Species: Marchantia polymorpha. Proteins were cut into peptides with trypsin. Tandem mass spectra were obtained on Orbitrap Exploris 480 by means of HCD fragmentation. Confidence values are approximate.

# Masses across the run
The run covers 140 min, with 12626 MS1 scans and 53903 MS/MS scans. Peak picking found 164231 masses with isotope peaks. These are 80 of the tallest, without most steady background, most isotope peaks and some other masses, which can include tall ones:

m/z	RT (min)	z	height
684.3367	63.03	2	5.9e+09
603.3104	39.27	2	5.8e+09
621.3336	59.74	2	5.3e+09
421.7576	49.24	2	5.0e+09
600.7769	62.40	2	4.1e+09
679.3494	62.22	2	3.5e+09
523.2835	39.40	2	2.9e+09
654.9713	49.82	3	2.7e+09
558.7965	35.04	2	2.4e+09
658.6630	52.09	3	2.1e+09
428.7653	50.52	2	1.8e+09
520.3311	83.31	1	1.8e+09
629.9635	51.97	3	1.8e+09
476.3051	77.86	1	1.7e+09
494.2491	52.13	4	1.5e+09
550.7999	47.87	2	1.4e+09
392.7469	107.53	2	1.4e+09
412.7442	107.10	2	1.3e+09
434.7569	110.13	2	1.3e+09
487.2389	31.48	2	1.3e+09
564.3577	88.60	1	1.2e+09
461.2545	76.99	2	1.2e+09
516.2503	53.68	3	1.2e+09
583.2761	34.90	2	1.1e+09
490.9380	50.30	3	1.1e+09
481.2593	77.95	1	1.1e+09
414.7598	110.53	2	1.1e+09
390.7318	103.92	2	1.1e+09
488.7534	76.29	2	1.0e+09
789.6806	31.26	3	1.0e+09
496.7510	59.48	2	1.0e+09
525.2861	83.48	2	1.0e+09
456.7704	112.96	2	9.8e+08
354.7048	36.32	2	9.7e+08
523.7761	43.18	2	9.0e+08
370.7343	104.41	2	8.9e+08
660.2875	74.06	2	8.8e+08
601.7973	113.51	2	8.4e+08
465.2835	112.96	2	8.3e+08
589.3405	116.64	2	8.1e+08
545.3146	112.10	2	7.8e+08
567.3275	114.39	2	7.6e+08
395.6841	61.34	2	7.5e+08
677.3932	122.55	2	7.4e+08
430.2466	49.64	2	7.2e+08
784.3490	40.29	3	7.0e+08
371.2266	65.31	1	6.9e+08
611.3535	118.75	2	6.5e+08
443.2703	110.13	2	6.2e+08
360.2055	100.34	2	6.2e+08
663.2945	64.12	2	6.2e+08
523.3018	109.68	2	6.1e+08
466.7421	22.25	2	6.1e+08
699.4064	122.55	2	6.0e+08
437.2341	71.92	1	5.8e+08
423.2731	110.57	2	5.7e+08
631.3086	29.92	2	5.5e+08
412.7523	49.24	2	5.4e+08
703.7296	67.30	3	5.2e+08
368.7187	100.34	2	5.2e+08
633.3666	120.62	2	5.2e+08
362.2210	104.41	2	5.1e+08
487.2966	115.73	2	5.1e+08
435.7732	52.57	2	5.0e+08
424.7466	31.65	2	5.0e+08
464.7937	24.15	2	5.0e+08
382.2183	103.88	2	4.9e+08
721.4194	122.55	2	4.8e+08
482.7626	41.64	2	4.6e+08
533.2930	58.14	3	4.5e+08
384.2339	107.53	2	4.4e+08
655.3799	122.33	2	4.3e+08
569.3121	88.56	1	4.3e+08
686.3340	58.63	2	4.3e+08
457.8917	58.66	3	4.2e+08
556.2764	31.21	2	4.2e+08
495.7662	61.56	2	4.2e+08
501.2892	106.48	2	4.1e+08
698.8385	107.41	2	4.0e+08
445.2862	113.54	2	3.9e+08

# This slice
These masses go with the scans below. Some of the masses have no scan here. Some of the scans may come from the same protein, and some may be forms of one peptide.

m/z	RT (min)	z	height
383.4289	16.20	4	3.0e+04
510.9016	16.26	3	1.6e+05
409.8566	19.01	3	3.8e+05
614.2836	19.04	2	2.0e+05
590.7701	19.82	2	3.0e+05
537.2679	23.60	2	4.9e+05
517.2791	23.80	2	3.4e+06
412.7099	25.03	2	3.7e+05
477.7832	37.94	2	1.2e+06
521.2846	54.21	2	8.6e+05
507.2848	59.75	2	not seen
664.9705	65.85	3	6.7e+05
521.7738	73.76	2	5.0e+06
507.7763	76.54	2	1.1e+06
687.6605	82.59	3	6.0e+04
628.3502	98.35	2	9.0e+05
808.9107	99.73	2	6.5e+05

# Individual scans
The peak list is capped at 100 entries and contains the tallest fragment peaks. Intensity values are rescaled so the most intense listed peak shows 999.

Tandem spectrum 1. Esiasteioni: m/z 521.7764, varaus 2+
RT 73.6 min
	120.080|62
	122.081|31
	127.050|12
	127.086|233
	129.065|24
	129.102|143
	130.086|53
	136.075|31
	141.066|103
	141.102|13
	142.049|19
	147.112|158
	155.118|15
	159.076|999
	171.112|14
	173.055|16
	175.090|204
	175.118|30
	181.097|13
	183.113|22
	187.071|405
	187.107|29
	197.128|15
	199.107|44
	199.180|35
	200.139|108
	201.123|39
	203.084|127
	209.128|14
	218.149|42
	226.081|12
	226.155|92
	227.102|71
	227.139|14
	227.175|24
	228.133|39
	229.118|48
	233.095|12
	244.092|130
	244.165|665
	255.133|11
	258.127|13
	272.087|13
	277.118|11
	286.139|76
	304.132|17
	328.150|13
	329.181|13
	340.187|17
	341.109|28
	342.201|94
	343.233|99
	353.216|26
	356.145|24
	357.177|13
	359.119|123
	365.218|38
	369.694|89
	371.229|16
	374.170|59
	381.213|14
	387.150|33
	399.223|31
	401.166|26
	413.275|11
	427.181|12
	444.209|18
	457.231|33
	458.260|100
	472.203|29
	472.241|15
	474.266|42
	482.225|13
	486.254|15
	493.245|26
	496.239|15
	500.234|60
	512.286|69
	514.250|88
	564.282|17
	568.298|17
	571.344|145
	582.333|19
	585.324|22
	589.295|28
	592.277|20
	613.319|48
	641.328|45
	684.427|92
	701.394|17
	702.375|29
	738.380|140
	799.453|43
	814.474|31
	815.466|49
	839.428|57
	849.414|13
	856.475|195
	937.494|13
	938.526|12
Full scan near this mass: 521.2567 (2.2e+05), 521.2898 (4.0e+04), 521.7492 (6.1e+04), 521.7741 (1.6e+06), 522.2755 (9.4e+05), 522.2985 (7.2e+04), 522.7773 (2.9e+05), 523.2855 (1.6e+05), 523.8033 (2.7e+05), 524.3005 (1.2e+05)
Annotation:
m/z 147.112: y1
m/z 244.165: y2
m/z 343.233: y3
m/z 458.260: y4
m/z 571.344: y5
m/z 684.427: y6
m/z 799.453: y7
m/z 856.475: y8
m/z 187.071: b2
m/z 244.092: b3
m/z 359.119: b4
m/z 472.203: b5
m/z 129.102: y1-H2O
m/z 130.086: y1-NH3
m/z 226.155: y2-H2O
m/z 227.139: y2-NH3
m/z 226.081: b3-H2O
m/z 341.109: b4-H2O
m/z 159.076: a2
m/z 444.209: a5
m/z 129.065: AG internal
m/z 173.055: GD internal
m/z 197.128: VP internal
m/z 199.180: LI-CO internal
m/z 201.123: DL-CO internal
m/z 227.175: LI internal
m/z 229.118: DL internal
m/z 286.139: GDL internal
m/z 342.201: DLI internal
m/z 357.177: AGDL internal
m/z 399.223: GDLI internal
m/z 457.231: DLID internal
Best match: DAGDLIDVPK (confidence 90%)
From: RNA helicase (AXG93_1615s1420, A0A176VUK2)

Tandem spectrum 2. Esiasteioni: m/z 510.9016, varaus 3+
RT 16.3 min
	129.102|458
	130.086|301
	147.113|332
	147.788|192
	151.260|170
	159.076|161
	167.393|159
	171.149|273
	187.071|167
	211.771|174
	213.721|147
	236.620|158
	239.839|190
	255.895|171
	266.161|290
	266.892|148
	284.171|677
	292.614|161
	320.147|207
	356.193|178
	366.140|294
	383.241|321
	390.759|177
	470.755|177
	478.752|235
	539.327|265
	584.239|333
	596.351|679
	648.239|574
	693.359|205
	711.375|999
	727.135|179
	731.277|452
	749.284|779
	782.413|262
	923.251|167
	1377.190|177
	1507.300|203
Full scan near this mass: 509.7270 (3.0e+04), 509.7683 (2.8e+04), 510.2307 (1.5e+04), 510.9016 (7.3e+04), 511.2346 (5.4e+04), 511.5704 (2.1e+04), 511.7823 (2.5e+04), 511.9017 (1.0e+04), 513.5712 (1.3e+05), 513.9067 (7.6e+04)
Annotation:
m/z 147.113: y1
m/z 284.171: y2
m/z 383.241: y3
m/z 539.327: y5
m/z 596.351: y6
m/z 711.375: y7
m/z 356.193: y7++
m/z 782.413: y8
m/z 648.239: b6
m/z 749.284: b7
m/z 129.102: y1-H2O
m/z 130.086: y1-NH3
m/z 266.161: y2-H2O
m/z 693.359: y7-H2O
m/z 584.239: b6-CH4SO
m/z 731.277: b7-H2O
m/z 366.140: b7-H2O++
m/z 159.076: GT internal
m/z 187.071: AD internal
Best match: M[Oxidation]RGDDGTADGGVVHK (confidence 99%)
From: Spermatogenesis-associated protein 20-like TRX domain-containing protein (AXG93_369s1010, A0A176VST0)

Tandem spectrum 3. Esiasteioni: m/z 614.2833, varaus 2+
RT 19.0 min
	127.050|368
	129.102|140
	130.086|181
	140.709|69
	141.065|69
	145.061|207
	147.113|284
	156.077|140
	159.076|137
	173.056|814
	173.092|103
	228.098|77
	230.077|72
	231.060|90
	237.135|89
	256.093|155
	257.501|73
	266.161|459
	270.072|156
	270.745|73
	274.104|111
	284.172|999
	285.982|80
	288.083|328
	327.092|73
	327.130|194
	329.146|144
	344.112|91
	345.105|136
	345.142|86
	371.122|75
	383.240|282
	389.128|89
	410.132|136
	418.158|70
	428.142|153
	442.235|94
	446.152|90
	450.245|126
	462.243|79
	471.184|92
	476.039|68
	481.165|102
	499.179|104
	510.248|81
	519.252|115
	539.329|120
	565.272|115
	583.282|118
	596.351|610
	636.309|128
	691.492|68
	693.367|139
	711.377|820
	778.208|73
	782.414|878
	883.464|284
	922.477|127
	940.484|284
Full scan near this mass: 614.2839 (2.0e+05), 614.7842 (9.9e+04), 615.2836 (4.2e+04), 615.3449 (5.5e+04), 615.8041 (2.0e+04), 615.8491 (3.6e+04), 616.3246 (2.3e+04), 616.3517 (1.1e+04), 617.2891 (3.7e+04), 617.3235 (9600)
Relative to scan 2, the neutral mass is about 303.13 Da lighter. Recurring here: that scan's y1, y2, y3, y5, y6, y7 and y8. Shifted by that mass: that scan's b6 to 345.105 (b4 here), b7 to 446.152 (b5 here).
Annotation:
m/z 147.113: y1
m/z 284.172: y2
m/z 383.240: y3
m/z 539.329: y5
m/z 596.351: y6
m/z 711.377: y7
m/z 782.414: y8
m/z 883.464: y9
m/z 442.235: y9++
m/z 940.484: y10
m/z 173.056: b2
m/z 288.083: b3
m/z 345.105: b4
m/z 446.152: b5
m/z 129.102: y1-H2O
m/z 130.086: y1-NH3
m/z 266.161: y2-H2O
m/z 693.367: y7-H2O
m/z 922.477: y10-H2O
m/z 519.252: y11-H2O++
m/z 270.072: b3-H2O
m/z 327.092: b4-H2O
m/z 428.142: b5-H2O
m/z 499.179: b6-H2O
m/z 145.061: a2
m/z 418.158: a5
m/z 141.065: GT-H2O internal
m/z 159.076: GT internal
m/z 173.092: TA internal
m/z 230.077: DGG internal
m/z 231.060: DD internal
m/z 237.135: VH internal
m/z 256.093: DGT-H2O internal
m/z 274.104: DGT internal
m/z 329.146: DGGV internal
m/z 345.142: DGTA internal
m/z 389.128: DDGT internal
Best match: GDDGTADGGVVHK (confidence 99%)
From: Spermatogenesis-associated protein 20-like TRX domain-containing protein (AXG93_369s1010, A0A176VST0)

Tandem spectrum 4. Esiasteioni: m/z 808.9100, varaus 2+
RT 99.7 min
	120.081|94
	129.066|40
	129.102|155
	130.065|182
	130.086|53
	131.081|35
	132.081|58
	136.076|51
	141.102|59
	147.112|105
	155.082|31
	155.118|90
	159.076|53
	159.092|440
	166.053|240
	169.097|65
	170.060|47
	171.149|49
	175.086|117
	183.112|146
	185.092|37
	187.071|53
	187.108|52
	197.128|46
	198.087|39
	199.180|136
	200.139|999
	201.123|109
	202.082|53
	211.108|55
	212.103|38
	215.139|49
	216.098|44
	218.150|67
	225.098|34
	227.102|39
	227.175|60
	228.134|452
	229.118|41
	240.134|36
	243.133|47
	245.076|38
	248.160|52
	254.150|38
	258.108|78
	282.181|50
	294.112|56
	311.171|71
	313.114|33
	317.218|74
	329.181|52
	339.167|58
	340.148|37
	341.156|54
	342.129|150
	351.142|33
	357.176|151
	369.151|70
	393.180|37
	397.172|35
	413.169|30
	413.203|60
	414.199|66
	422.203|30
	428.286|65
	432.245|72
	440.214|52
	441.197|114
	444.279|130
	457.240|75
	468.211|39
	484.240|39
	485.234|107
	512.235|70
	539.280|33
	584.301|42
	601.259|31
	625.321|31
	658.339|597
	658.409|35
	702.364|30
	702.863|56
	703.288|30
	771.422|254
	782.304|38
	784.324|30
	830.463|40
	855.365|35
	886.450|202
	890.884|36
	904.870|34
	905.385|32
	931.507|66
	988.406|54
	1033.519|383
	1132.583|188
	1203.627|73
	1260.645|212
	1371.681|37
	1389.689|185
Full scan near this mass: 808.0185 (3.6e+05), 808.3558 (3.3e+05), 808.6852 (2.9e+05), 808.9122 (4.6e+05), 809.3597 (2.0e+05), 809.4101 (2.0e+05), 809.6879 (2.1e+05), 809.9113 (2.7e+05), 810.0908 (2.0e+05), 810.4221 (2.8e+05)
Annotation:
m/z 147.112: y1
m/z 218.150: y2
m/z 317.218: y3
m/z 432.245: y4
m/z 658.339: y6
m/z 771.422: y7
m/z 886.450: y8
m/z 1033.519: y9
m/z 1132.583: y10
m/z 1203.627: y11
m/z 1260.645: y12
m/z 1389.689: y13
m/z 228.134: b2
m/z 357.176: b3
m/z 414.199: b4
m/z 485.234: b5
m/z 584.301: b6
m/z 129.102: y1-H2O
m/z 130.086: y1-NH3
m/z 201.123: y2-NH3
m/z 1371.681: y13-H2O
m/z 211.108: b2-NH3
m/z 339.167: b3-H2O
m/z 340.148: b3-NH3
m/z 397.172: b4-NH3
m/z 468.211: b5-NH3
m/z 200.139: a2
m/z 329.181: a3
m/z 457.240: a5
m/z 129.066: GA internal
m/z 159.076: EG-CO internal
m/z 187.071: EG internal
m/z 215.139: IE-CO internal
m/z 227.102: PE internal
m/z 229.118: DL internal
m/z 243.133: IE internal
m/z 245.076: ED internal
m/z 258.108: EGA internal
m/z 342.129: PED internal
m/z 441.197: PEDV internal
m/z 512.235: PEDVA internal
m/z 120.081: Imm-F
Best match: NIEGAVFDLPEDVAK (confidence 99%)
From: RNA helicase (AXG93_1615s1420, A0A176VUK2)

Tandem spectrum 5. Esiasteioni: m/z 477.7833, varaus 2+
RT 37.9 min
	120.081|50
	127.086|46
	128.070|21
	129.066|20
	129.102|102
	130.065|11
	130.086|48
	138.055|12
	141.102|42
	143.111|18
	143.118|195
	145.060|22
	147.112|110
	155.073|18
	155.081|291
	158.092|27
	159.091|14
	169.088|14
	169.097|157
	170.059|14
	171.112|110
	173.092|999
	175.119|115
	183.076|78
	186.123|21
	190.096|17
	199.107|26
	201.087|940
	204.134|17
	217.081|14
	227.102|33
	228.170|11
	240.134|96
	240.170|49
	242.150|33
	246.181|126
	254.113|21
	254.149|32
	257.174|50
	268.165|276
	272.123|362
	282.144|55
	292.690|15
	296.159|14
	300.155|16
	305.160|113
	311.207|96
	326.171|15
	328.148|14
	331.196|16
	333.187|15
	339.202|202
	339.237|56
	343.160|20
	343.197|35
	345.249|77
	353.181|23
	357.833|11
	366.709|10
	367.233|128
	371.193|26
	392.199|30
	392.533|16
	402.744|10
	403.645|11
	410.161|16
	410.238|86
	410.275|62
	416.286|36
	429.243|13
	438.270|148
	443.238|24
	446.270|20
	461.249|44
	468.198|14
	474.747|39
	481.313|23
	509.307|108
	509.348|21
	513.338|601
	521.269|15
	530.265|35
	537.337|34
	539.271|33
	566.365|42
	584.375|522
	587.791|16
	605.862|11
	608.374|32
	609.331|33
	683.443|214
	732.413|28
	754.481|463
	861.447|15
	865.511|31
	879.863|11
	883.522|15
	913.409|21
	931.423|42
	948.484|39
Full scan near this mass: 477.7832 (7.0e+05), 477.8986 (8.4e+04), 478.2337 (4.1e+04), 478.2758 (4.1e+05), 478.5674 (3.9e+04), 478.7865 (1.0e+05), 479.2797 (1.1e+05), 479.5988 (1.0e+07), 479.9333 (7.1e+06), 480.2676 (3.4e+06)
Annotation:
m/z 147.112: y1
m/z 246.181: y2
m/z 345.249: y3
m/z 416.286: y4
m/z 513.338: y5
m/z 257.174: y5++
m/z 584.375: y6
m/z 292.690: y6++
m/z 683.443: y7
m/z 754.481: y8
m/z 883.522: y9
m/z 201.087: b2
m/z 272.123: b3
m/z 371.193: b4
m/z 129.102: y1-H2O
m/z 130.086: y1-NH3
m/z 228.170: y2-H2O
m/z 865.511: y9-H2O
m/z 183.076: b2-H2O
m/z 254.113: b3-H2O
m/z 353.181: b4-H2O
m/z 521.269: b6-H2O
m/z 173.092: a2
m/z 343.197: a4
m/z 141.102: AP-CO internal
m/z 143.118: AV-CO internal
m/z 169.097: AP internal
m/z 171.112: AV internal
m/z 240.134: APA internal
m/z 242.150: AVA internal
m/z 268.165: VAP internal
m/z 282.144: EAV-H2O internal
m/z 300.155: EAV internal
m/z 339.202: AVAP internal
m/z 367.233: PAVV internal
Best match: AEAVAPAVVK (confidence 99%)
From: Uncharacterized protein (Mp_7g16010, A0AAF6C062)

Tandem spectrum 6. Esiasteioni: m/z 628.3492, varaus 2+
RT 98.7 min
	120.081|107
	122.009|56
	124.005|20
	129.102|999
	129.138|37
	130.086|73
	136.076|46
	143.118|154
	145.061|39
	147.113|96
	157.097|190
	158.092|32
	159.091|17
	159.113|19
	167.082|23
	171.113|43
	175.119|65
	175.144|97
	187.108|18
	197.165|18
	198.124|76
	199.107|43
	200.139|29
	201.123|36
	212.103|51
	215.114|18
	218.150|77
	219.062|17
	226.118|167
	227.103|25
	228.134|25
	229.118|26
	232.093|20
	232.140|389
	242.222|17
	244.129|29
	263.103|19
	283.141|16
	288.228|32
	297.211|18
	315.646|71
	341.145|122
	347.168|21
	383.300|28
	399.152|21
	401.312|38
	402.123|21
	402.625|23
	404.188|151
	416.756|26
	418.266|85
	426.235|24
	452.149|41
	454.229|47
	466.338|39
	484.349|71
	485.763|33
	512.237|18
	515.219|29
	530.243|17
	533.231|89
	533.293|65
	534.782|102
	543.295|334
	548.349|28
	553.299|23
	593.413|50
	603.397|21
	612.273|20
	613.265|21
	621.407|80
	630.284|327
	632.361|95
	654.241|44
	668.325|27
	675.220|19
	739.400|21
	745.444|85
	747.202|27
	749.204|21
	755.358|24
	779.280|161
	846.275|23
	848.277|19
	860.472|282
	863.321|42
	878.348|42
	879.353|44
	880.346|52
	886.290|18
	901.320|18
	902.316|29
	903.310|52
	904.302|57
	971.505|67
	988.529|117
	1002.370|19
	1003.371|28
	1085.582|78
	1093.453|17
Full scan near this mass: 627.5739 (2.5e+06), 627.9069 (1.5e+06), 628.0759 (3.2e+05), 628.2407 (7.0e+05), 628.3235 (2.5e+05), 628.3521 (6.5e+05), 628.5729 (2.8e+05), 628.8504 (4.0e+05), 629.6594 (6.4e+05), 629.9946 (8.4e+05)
Annotation:
m/z 147.113: y1
m/z 218.150: y2
m/z 418.266: y4
m/z 533.293: y5
m/z 632.361: y6
m/z 745.444: y7
m/z 860.472: y8
m/z 988.529: y9
m/z 1085.582: y10
m/z 543.295: y10++
m/z 171.113: b2
m/z 129.102: y1-H2O
m/z 130.086: y1-NH3
m/z 200.139: y2-H2O
m/z 201.123: y2-NH3
m/z 971.505: y9-NH3
m/z 485.763: y9-H2O++
m/z 534.782: y10-NH3++
m/z 143.118: a2
m/z 341.145: PQD internal
m/z 454.229: LPQD internal
m/z 553.299: PQDIV internal
m/z 668.325: PQDIVD internal
Best match: GLPQDIVDSLAK (confidence 99%)
From: RNA helicase (AXG93_1615s1420, A0A176VUK2)

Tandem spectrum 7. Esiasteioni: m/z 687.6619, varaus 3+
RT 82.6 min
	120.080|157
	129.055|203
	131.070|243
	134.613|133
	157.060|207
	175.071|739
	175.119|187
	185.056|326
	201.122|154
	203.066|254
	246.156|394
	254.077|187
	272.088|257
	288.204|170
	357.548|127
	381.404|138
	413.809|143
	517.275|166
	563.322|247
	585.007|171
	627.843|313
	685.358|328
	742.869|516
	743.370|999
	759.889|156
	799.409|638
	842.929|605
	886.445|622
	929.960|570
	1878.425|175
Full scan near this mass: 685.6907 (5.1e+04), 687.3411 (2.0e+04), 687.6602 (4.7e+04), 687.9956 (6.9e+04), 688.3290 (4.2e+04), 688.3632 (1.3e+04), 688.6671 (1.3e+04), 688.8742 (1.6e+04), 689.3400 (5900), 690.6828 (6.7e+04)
Annotation:
m/z 175.119: y1
m/z 246.156: y2
m/z 517.275: y5
m/z 743.370: y7
m/z 563.322: y10++
m/z 627.843: y11++
m/z 685.358: y12++
m/z 742.869: y13++
m/z 799.409: y14++
m/z 842.929: y15++
m/z 886.445: y16++
m/z 929.960: y17++
m/z 203.066: b2
m/z 185.056: b2-H2O
m/z 272.088: b3-H2O
m/z 175.071: a2
m/z 201.122: SL internal
Best match: DSSSSLDDELRLPEAAEAR (confidence 99%)
From: Coiled-coil domain-containing protein 22 homolog (Mp_7g07010, A0AAF6BWY2)

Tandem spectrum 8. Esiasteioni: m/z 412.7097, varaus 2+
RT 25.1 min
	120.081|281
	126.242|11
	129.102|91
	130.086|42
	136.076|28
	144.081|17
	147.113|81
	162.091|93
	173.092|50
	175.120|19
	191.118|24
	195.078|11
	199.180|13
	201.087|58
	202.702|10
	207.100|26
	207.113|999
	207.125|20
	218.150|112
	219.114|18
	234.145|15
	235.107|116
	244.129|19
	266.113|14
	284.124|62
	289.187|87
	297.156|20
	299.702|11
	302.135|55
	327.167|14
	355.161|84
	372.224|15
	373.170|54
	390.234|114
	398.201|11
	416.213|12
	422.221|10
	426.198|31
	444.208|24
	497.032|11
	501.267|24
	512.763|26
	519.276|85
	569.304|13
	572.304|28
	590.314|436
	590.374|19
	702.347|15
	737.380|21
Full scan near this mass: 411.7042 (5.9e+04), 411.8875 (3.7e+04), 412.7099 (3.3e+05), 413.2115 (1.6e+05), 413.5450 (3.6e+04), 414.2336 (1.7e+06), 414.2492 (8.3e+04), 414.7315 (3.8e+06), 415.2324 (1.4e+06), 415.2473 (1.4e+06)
Annotation:
m/z 147.113: y1
m/z 218.150: y2
m/z 289.187: y3
m/z 390.234: y4
m/z 519.276: y5
m/z 590.314: y6
m/z 737.380: y7
m/z 235.107: b2
m/z 129.102: y1-H2O
m/z 130.086: y1-NH3
m/z 372.224: y4-H2O
m/z 501.267: y5-H2O
m/z 572.304: y6-H2O
m/z 207.113: a2
m/z 173.092: TA internal
m/z 191.118: FA-CO internal
m/z 201.087: AE internal
m/z 219.114: FA internal
m/z 244.129: TAA internal
m/z 284.124: AET-H2O internal
m/z 302.135: AET internal
m/z 373.170: AETA internal
m/z 120.081: Imm-F
Best match: SFAETAAK (confidence 99%)
From: Spermatogenesis-associated protein 20-like TRX domain-containing protein (AXG93_369s1010, A0A176VST0)

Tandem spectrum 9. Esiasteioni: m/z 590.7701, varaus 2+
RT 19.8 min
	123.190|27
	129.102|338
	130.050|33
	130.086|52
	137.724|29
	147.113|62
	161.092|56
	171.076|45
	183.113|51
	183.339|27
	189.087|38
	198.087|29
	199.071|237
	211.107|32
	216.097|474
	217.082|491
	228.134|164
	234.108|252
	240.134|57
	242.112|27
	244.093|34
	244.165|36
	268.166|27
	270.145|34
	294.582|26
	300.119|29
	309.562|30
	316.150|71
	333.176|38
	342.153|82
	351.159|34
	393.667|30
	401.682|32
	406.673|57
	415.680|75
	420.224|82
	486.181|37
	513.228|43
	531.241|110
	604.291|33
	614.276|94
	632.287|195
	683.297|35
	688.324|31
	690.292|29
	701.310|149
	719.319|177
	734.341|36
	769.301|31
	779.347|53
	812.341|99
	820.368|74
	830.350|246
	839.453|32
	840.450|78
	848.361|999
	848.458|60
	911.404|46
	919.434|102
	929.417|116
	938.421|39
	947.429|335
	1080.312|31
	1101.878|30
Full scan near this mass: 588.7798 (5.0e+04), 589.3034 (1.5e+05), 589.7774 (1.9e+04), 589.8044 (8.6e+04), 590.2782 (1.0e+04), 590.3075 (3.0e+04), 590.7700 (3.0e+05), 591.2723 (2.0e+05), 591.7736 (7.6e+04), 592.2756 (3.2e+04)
Annotation:
m/z 234.108: y2
m/z 333.176: y3
m/z 531.241: b5
m/z 632.287: b6
m/z 719.319: b7
m/z 848.361: b8
m/z 947.429: b9
m/z 216.097: y2-H2O
m/z 217.082: y2-NH3
m/z 316.150: y3-NH3
m/z 240.134: b2-H2O
m/z 513.228: b5-H2O
m/z 614.276: b6-H2O
m/z 701.310: b7-H2O
m/z 351.159: b7-H2O++
m/z 830.350: b8-H2O
m/z 415.680: b8-H2O++
m/z 929.417: b9-H2O
m/z 604.291: a6
m/z 820.368: a8
m/z 919.434: a9
m/z 161.092: TS-CO internal
m/z 171.076: TS-H2O internal
m/z 189.087: TS internal
m/z 228.134: VQ internal
Best match: KEDSATSEVQS (confidence 95%)
From: Uncharacterized protein (AXG93_406s1340, A0A176VED4)

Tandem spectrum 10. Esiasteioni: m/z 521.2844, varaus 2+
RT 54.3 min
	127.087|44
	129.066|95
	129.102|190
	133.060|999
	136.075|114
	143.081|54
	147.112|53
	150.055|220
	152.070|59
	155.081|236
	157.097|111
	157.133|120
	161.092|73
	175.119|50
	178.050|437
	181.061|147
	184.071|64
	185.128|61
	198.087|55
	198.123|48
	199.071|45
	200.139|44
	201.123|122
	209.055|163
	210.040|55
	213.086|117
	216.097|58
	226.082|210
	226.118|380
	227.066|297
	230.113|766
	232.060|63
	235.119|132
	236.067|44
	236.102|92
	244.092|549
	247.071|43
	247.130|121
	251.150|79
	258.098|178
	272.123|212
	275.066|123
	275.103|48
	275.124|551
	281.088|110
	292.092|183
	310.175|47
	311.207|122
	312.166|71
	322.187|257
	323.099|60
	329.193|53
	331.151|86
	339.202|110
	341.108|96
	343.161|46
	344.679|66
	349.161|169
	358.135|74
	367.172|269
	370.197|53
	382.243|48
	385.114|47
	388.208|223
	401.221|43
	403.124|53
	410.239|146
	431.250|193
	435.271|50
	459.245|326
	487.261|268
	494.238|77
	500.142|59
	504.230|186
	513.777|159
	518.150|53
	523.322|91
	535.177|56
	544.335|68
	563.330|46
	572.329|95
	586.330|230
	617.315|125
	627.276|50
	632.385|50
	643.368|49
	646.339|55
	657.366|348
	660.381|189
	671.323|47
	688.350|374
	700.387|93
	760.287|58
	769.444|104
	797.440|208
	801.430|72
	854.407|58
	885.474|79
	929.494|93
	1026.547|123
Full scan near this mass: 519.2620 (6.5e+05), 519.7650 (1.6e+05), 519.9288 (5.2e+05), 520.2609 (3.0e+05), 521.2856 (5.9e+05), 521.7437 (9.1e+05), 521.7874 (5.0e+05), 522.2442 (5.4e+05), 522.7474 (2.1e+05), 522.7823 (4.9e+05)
Annotation:
m/z 175.119: y1
m/z 329.193: y3
m/z 487.261: y5
m/z 586.330: y6
m/z 657.366: y7
m/z 885.474: y9
m/z 157.097: b2
m/z 272.123: b3
m/z 312.166: y3-NH3
m/z 129.102: a2
Best match: GVDIAVGTPGR (confidence 85%)
From: RNA helicase (AXG93_1615s1420, A0A176VUK2)

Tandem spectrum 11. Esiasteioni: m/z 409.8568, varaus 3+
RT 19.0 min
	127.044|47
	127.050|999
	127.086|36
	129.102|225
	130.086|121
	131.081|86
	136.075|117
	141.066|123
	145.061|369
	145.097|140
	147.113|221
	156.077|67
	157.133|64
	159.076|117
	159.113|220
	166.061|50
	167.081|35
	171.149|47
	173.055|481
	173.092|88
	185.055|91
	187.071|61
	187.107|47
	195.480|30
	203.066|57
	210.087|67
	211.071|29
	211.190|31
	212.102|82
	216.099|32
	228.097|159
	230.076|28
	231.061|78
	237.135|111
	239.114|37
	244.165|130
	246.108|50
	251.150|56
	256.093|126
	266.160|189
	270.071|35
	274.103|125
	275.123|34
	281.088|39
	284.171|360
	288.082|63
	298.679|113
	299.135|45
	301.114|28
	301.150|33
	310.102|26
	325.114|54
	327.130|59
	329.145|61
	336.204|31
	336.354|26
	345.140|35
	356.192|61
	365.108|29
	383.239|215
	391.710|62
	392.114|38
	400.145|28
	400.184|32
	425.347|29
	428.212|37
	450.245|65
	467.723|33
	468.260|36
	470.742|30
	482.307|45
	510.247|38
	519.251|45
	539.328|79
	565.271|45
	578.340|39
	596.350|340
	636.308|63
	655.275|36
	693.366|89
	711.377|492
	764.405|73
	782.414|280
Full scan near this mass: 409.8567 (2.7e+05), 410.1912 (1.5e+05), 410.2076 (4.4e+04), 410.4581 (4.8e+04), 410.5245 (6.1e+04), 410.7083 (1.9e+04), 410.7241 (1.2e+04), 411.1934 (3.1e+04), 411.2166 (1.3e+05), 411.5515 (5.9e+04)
Same neutral mass as scan 3, in a different charge state and at about the same time. The peaks in common include scan 3's b3, y1, y2, y3, y5, y6, y7 and y8.
Annotation:
m/z 147.113: y1
m/z 284.171: y2
m/z 383.239: y3
m/z 482.307: y4
m/z 539.328: y5
m/z 596.350: y6
m/z 298.679: y6++
m/z 711.377: y7
m/z 356.192: y7++
m/z 782.414: y8
m/z 391.710: y8++
m/z 470.742: y10++
m/z 173.055: b2
m/z 288.082: b3
m/z 129.102: y1-H2O
m/z 130.086: y1-NH3
m/z 266.160: y2-H2O
m/z 693.366: y7-H2O
m/z 764.405: y8-H2O
m/z 519.251: y11-H2O++
m/z 270.071: b3-H2O
m/z 145.061: a2
m/z 131.081: GT-CO internal
m/z 141.066: GT-H2O internal
m/z 145.097: TA-CO internal
m/z 159.076: GT internal
m/z 173.092: TA internal
m/z 187.071: AD internal
m/z 203.066: DD-CO internal
m/z 230.076: DGG internal
m/z 231.061: DD internal
m/z 237.135: VH internal
m/z 256.093: DGT-H2O internal
m/z 274.103: DGT internal
m/z 301.114: ADGG internal
m/z 329.145: DGGV internal
m/z 336.204: VVH internal
m/z 345.140: DGTA internal
Best match: GDDGTADGGVVHK (confidence 99%)
From: Spermatogenesis-associated protein 20-like TRX domain-containing protein (AXG93_369s1010, A0A176VST0)

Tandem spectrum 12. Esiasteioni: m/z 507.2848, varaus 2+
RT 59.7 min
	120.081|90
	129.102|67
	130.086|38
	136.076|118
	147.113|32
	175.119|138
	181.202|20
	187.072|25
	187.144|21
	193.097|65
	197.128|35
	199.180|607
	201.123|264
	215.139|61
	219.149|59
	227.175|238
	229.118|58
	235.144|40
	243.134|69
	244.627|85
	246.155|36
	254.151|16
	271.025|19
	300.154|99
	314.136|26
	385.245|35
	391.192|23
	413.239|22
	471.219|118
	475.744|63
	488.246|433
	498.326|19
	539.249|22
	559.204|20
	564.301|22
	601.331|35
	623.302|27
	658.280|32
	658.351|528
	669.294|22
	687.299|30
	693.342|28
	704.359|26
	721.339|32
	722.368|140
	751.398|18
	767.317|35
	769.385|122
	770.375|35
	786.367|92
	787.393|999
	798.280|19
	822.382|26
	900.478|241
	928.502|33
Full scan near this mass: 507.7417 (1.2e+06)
Annotation:
m/z 175.119: y1
m/z 391.192: y3
m/z 488.246: y4
m/z 244.627: y4++
m/z 601.331: y5
m/z 658.351: y6
m/z 787.393: y7
m/z 900.478: y8
m/z 227.175: b2
m/z 413.239: b4
m/z 471.219: y4-NH3
m/z 769.385: y7-H2O
m/z 199.180: a2
m/z 385.245: a4
m/z 187.072: EG internal
m/z 215.139: LE-CO internal
m/z 243.134: LE internal
m/z 300.154: LEG internal
m/z 314.136: PSE internal
Best match: ILEGLPSER (confidence 99%)
From: RNA helicase (AXG93_1615s1420, A0A176VUK2)

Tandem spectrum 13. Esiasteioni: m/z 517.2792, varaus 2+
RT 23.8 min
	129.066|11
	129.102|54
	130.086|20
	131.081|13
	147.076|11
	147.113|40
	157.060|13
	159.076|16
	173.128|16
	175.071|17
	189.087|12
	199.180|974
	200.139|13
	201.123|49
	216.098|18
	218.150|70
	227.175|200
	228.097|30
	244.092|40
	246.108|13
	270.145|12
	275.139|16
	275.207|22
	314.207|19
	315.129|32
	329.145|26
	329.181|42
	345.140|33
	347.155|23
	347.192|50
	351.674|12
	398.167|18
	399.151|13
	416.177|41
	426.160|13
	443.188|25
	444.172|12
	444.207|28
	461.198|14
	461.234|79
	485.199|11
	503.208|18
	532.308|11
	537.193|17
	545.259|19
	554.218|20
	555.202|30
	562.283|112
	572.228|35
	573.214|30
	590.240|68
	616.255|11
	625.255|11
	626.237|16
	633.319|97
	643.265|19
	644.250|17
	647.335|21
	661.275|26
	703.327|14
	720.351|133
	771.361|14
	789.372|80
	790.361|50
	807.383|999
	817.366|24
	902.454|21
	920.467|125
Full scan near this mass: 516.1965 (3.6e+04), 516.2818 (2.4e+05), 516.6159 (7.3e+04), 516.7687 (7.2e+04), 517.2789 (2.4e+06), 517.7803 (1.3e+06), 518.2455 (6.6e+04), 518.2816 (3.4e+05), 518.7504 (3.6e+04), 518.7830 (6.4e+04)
Annotation:
m/z 147.113: y1
m/z 218.150: y2
m/z 347.192: y3
m/z 461.234: y4
m/z 562.283: y5
m/z 633.319: y6
m/z 720.351: y7
m/z 807.383: y8
m/z 920.467: y9
m/z 227.175: b2
m/z 314.207: b3
m/z 129.102: y1-H2O
m/z 130.086: y1-NH3
m/z 200.139: y2-H2O
m/z 201.123: y2-NH3
m/z 329.181: y3-H2O
m/z 444.207: y4-NH3
m/z 545.259: y5-NH3
m/z 703.327: y7-NH3
m/z 351.674: y7-H2O++
m/z 789.372: y8-H2O
m/z 790.361: y8-NH3
m/z 902.454: y9-H2O
m/z 199.180: a2
m/z 131.081: SA-CO internal
m/z 147.076: SS-CO internal
m/z 157.060: SS-H2O internal
m/z 159.076: SA internal
m/z 175.071: SS internal
m/z 216.098: TN internal
m/z 228.097: SSA-H2O internal
m/z 244.092: NE internal
m/z 246.108: SSA internal
m/z 315.129: NEA internal
m/z 345.140: TNE internal
m/z 347.155: SSAT internal
m/z 416.177: ATNE internal
Best match: IISSATNEAK (confidence 99%)
From: HVA22-like protein (Mp_1g15330, A0AAF6AQF4)

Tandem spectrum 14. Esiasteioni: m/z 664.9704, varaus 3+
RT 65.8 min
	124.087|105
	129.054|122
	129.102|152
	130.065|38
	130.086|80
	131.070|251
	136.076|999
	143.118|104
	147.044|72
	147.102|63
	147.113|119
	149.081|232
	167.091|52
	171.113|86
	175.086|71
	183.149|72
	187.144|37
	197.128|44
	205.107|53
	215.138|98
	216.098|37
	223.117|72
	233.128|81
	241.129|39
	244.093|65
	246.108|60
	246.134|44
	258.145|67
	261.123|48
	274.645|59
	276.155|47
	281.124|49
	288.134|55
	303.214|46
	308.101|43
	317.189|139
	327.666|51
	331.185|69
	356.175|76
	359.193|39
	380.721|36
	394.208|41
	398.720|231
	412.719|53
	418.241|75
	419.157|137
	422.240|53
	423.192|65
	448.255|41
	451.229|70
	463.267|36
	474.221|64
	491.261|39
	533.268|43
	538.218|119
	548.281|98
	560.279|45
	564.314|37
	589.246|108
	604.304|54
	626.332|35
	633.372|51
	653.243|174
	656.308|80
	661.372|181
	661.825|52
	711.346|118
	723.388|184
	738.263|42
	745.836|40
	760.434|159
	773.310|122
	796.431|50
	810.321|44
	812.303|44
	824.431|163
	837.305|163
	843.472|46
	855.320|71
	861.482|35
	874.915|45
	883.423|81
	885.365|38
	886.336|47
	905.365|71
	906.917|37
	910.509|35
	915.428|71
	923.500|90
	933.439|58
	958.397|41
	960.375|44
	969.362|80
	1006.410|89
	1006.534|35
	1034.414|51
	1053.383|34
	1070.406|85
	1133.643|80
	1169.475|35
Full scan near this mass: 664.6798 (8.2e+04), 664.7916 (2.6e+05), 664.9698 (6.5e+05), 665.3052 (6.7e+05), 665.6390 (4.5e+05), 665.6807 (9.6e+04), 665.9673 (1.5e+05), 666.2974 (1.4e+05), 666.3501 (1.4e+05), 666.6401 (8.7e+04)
Annotation: none
Best match: none found

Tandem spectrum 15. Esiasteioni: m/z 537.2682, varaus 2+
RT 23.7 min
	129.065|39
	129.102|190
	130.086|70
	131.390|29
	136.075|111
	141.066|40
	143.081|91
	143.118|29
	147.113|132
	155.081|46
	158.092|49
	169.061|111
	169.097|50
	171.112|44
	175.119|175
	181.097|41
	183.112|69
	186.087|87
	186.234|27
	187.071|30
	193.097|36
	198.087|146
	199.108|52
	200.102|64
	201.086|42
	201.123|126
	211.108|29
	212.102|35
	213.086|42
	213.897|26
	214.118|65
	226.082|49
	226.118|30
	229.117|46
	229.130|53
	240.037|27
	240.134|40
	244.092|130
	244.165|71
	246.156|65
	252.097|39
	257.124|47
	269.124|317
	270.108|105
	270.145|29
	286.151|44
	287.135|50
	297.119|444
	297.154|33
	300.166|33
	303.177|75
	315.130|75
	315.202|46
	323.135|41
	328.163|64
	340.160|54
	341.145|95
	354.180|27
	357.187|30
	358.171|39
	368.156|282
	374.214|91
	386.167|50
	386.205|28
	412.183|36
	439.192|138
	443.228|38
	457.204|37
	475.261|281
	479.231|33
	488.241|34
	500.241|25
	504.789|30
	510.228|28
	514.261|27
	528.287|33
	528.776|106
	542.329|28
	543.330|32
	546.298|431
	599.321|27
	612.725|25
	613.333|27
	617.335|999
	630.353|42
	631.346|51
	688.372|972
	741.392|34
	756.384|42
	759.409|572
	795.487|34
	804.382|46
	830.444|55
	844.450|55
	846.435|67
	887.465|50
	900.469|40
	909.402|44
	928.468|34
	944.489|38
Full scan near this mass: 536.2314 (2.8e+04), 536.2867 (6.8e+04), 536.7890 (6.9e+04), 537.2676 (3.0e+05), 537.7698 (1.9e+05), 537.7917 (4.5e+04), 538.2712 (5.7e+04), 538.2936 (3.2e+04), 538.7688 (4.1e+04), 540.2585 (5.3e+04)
Annotation:
m/z 175.119: y1
m/z 246.156: y2
m/z 303.177: y3
m/z 374.214: y4
m/z 475.261: y5
m/z 546.298: y6
m/z 617.335: y7
m/z 688.372: y8
m/z 759.409: y9
m/z 830.444: y10
m/z 887.465: y11
m/z 944.489: y12
m/z 187.071: b2
m/z 244.092: b3
m/z 315.130: b4
m/z 386.167: b5
m/z 457.204: b6
m/z 158.092: y1-NH3
m/z 229.130: y2-NH3
m/z 286.151: y3-NH3
m/z 357.187: y4-NH3
m/z 528.287: y6-H2O
m/z 599.321: y7-H2O
m/z 300.166: y7-H2O++
m/z 741.392: y9-H2O
m/z 169.061: b2-H2O
m/z 226.082: b3-H2O
m/z 297.119: b4-H2O
m/z 368.156: b5-H2O
m/z 439.192: b6-H2O
m/z 510.228: b7-H2O
m/z 287.135: a4
m/z 358.171: a5
m/z 129.065: GA internal
m/z 143.081: AA internal
m/z 186.087: GGA internal
m/z 200.102: GAA internal
m/z 214.118: AAA internal
m/z 257.124: GGAA internal
Best match: EGGAAAAATAGAR (confidence 99%)
From: Uncharacterized protein (AXG93_4542s1010, A0A176W0I5)

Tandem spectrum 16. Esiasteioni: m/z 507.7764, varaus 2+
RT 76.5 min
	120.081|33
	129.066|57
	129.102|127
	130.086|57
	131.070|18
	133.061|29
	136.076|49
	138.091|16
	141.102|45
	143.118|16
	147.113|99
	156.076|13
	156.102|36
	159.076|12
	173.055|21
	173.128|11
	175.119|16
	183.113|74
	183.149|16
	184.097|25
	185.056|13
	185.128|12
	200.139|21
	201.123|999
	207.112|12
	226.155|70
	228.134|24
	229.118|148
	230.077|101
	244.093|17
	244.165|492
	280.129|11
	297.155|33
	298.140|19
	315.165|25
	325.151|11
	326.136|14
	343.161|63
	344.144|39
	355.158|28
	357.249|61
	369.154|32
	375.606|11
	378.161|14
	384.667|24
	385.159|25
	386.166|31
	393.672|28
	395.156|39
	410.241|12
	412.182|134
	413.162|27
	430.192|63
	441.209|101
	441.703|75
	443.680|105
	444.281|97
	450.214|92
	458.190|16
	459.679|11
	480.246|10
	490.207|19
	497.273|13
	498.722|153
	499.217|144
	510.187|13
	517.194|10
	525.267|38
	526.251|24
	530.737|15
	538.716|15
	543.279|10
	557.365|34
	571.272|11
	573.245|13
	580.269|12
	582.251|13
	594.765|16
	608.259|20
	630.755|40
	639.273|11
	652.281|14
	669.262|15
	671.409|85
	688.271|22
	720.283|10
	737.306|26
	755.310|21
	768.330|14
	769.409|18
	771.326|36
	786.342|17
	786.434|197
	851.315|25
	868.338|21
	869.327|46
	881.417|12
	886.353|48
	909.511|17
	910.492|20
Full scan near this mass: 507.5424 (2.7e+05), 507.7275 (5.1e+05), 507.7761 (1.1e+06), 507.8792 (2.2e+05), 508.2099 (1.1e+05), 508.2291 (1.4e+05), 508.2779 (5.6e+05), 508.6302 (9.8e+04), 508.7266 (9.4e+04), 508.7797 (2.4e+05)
Annotation:
m/z 147.113: y1
m/z 244.165: y2
m/z 357.249: y3
m/z 444.281: y4
m/z 557.365: y5
m/z 671.409: y6
m/z 786.434: y7
m/z 229.118: b2
m/z 344.144: b3
m/z 458.190: b4
m/z 571.272: b5
m/z 129.102: y1-H2O
m/z 130.086: y1-NH3
m/z 226.155: y2-H2O
m/z 769.409: y7-NH3
m/z 326.136: b3-H2O
m/z 201.123: a2
m/z 430.192: a4
m/z 543.279: a5
m/z 200.139: NI-CO internal
m/z 228.134: NI internal
m/z 230.077: DN internal
m/z 297.155: NIS-H2O internal
m/z 315.165: NIS internal
m/z 343.161: LDN internal
Best match: DLDNISLPK (confidence 99%)
From: RNA helicase (AXG93_1440s1000, A0A176W1V5)

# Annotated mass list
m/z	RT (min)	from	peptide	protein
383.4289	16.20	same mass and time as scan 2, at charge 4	M[Oxidation]RGDDGTADGGVVHK	Spermatogenesis-associated protein 20-like TRX domain-containing protein (A0A176VST0)
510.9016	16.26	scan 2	M[Oxidation]RGDDGTADGGVVHK	Spermatogenesis-associated protein 20-like TRX domain-containing protein (A0A176VST0)
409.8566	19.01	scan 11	GDDGTADGGVVHK	Spermatogenesis-associated protein 20-like TRX domain-containing protein (A0A176VST0)
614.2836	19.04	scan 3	GDDGTADGGVVHK	Spermatogenesis-associated protein 20-like TRX domain-containing protein (A0A176VST0)
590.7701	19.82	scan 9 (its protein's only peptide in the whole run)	KEDSATSEVQS	Uncharacterized protein (A0A176VED4) (rests on one peptide)
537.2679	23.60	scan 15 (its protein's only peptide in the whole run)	EGGAAAAATAGAR	Uncharacterized protein (A0A176W0I5) (rests on one peptide)
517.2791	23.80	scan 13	IISSATNEAK	HVA22-like protein (A0AAF6AQF4)
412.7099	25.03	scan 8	SFAETAAK	Spermatogenesis-associated protein 20-like TRX domain-containing protein (A0A176VST0)
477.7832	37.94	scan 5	AEAVAPAVVK	Uncharacterized protein (A0AAF6C062)
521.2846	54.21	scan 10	GVDIAVGTPGR	RNA helicase (A0A176VUK2)
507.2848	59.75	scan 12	ILEGLPSER	RNA helicase (A0A176VUK2)
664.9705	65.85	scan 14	not assigned	-
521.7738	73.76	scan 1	DAGDLIDVPK	RNA helicase (A0A176VUK2)
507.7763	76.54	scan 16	DLDNISLPK	RNA helicase (A0A176W1V5)
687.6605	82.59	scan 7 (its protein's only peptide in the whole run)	DSSSSLDDELRLPEAAEAR	Coiled-coil domain-containing protein 22 homolog (A0AAF6BWY2) (rests on one peptide)
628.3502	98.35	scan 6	GLPQDIVDSLAK	RNA helicase (A0A176VUK2)
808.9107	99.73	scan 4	NIEGAVFDLPEDVAK	RNA helicase (A0A176VUK2)

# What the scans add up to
- Scans 1, 4, 6, 10 and 12: 5 peptides of RNA helicase (AXG93_1615s1420, A0A176VUK2). These scans cover residues 248-259, 368-378, 416-424, 736-750 and 758-767 of its 966 residues.
- Scans 2, 3, 8 and 11: 3 peptides of Spermatogenesis-associated protein 20-like TRX domain-containing protein (AXG93_369s1010, A0A176VST0). These scans cover residues 137-151 and 565-572 of its 922 residues.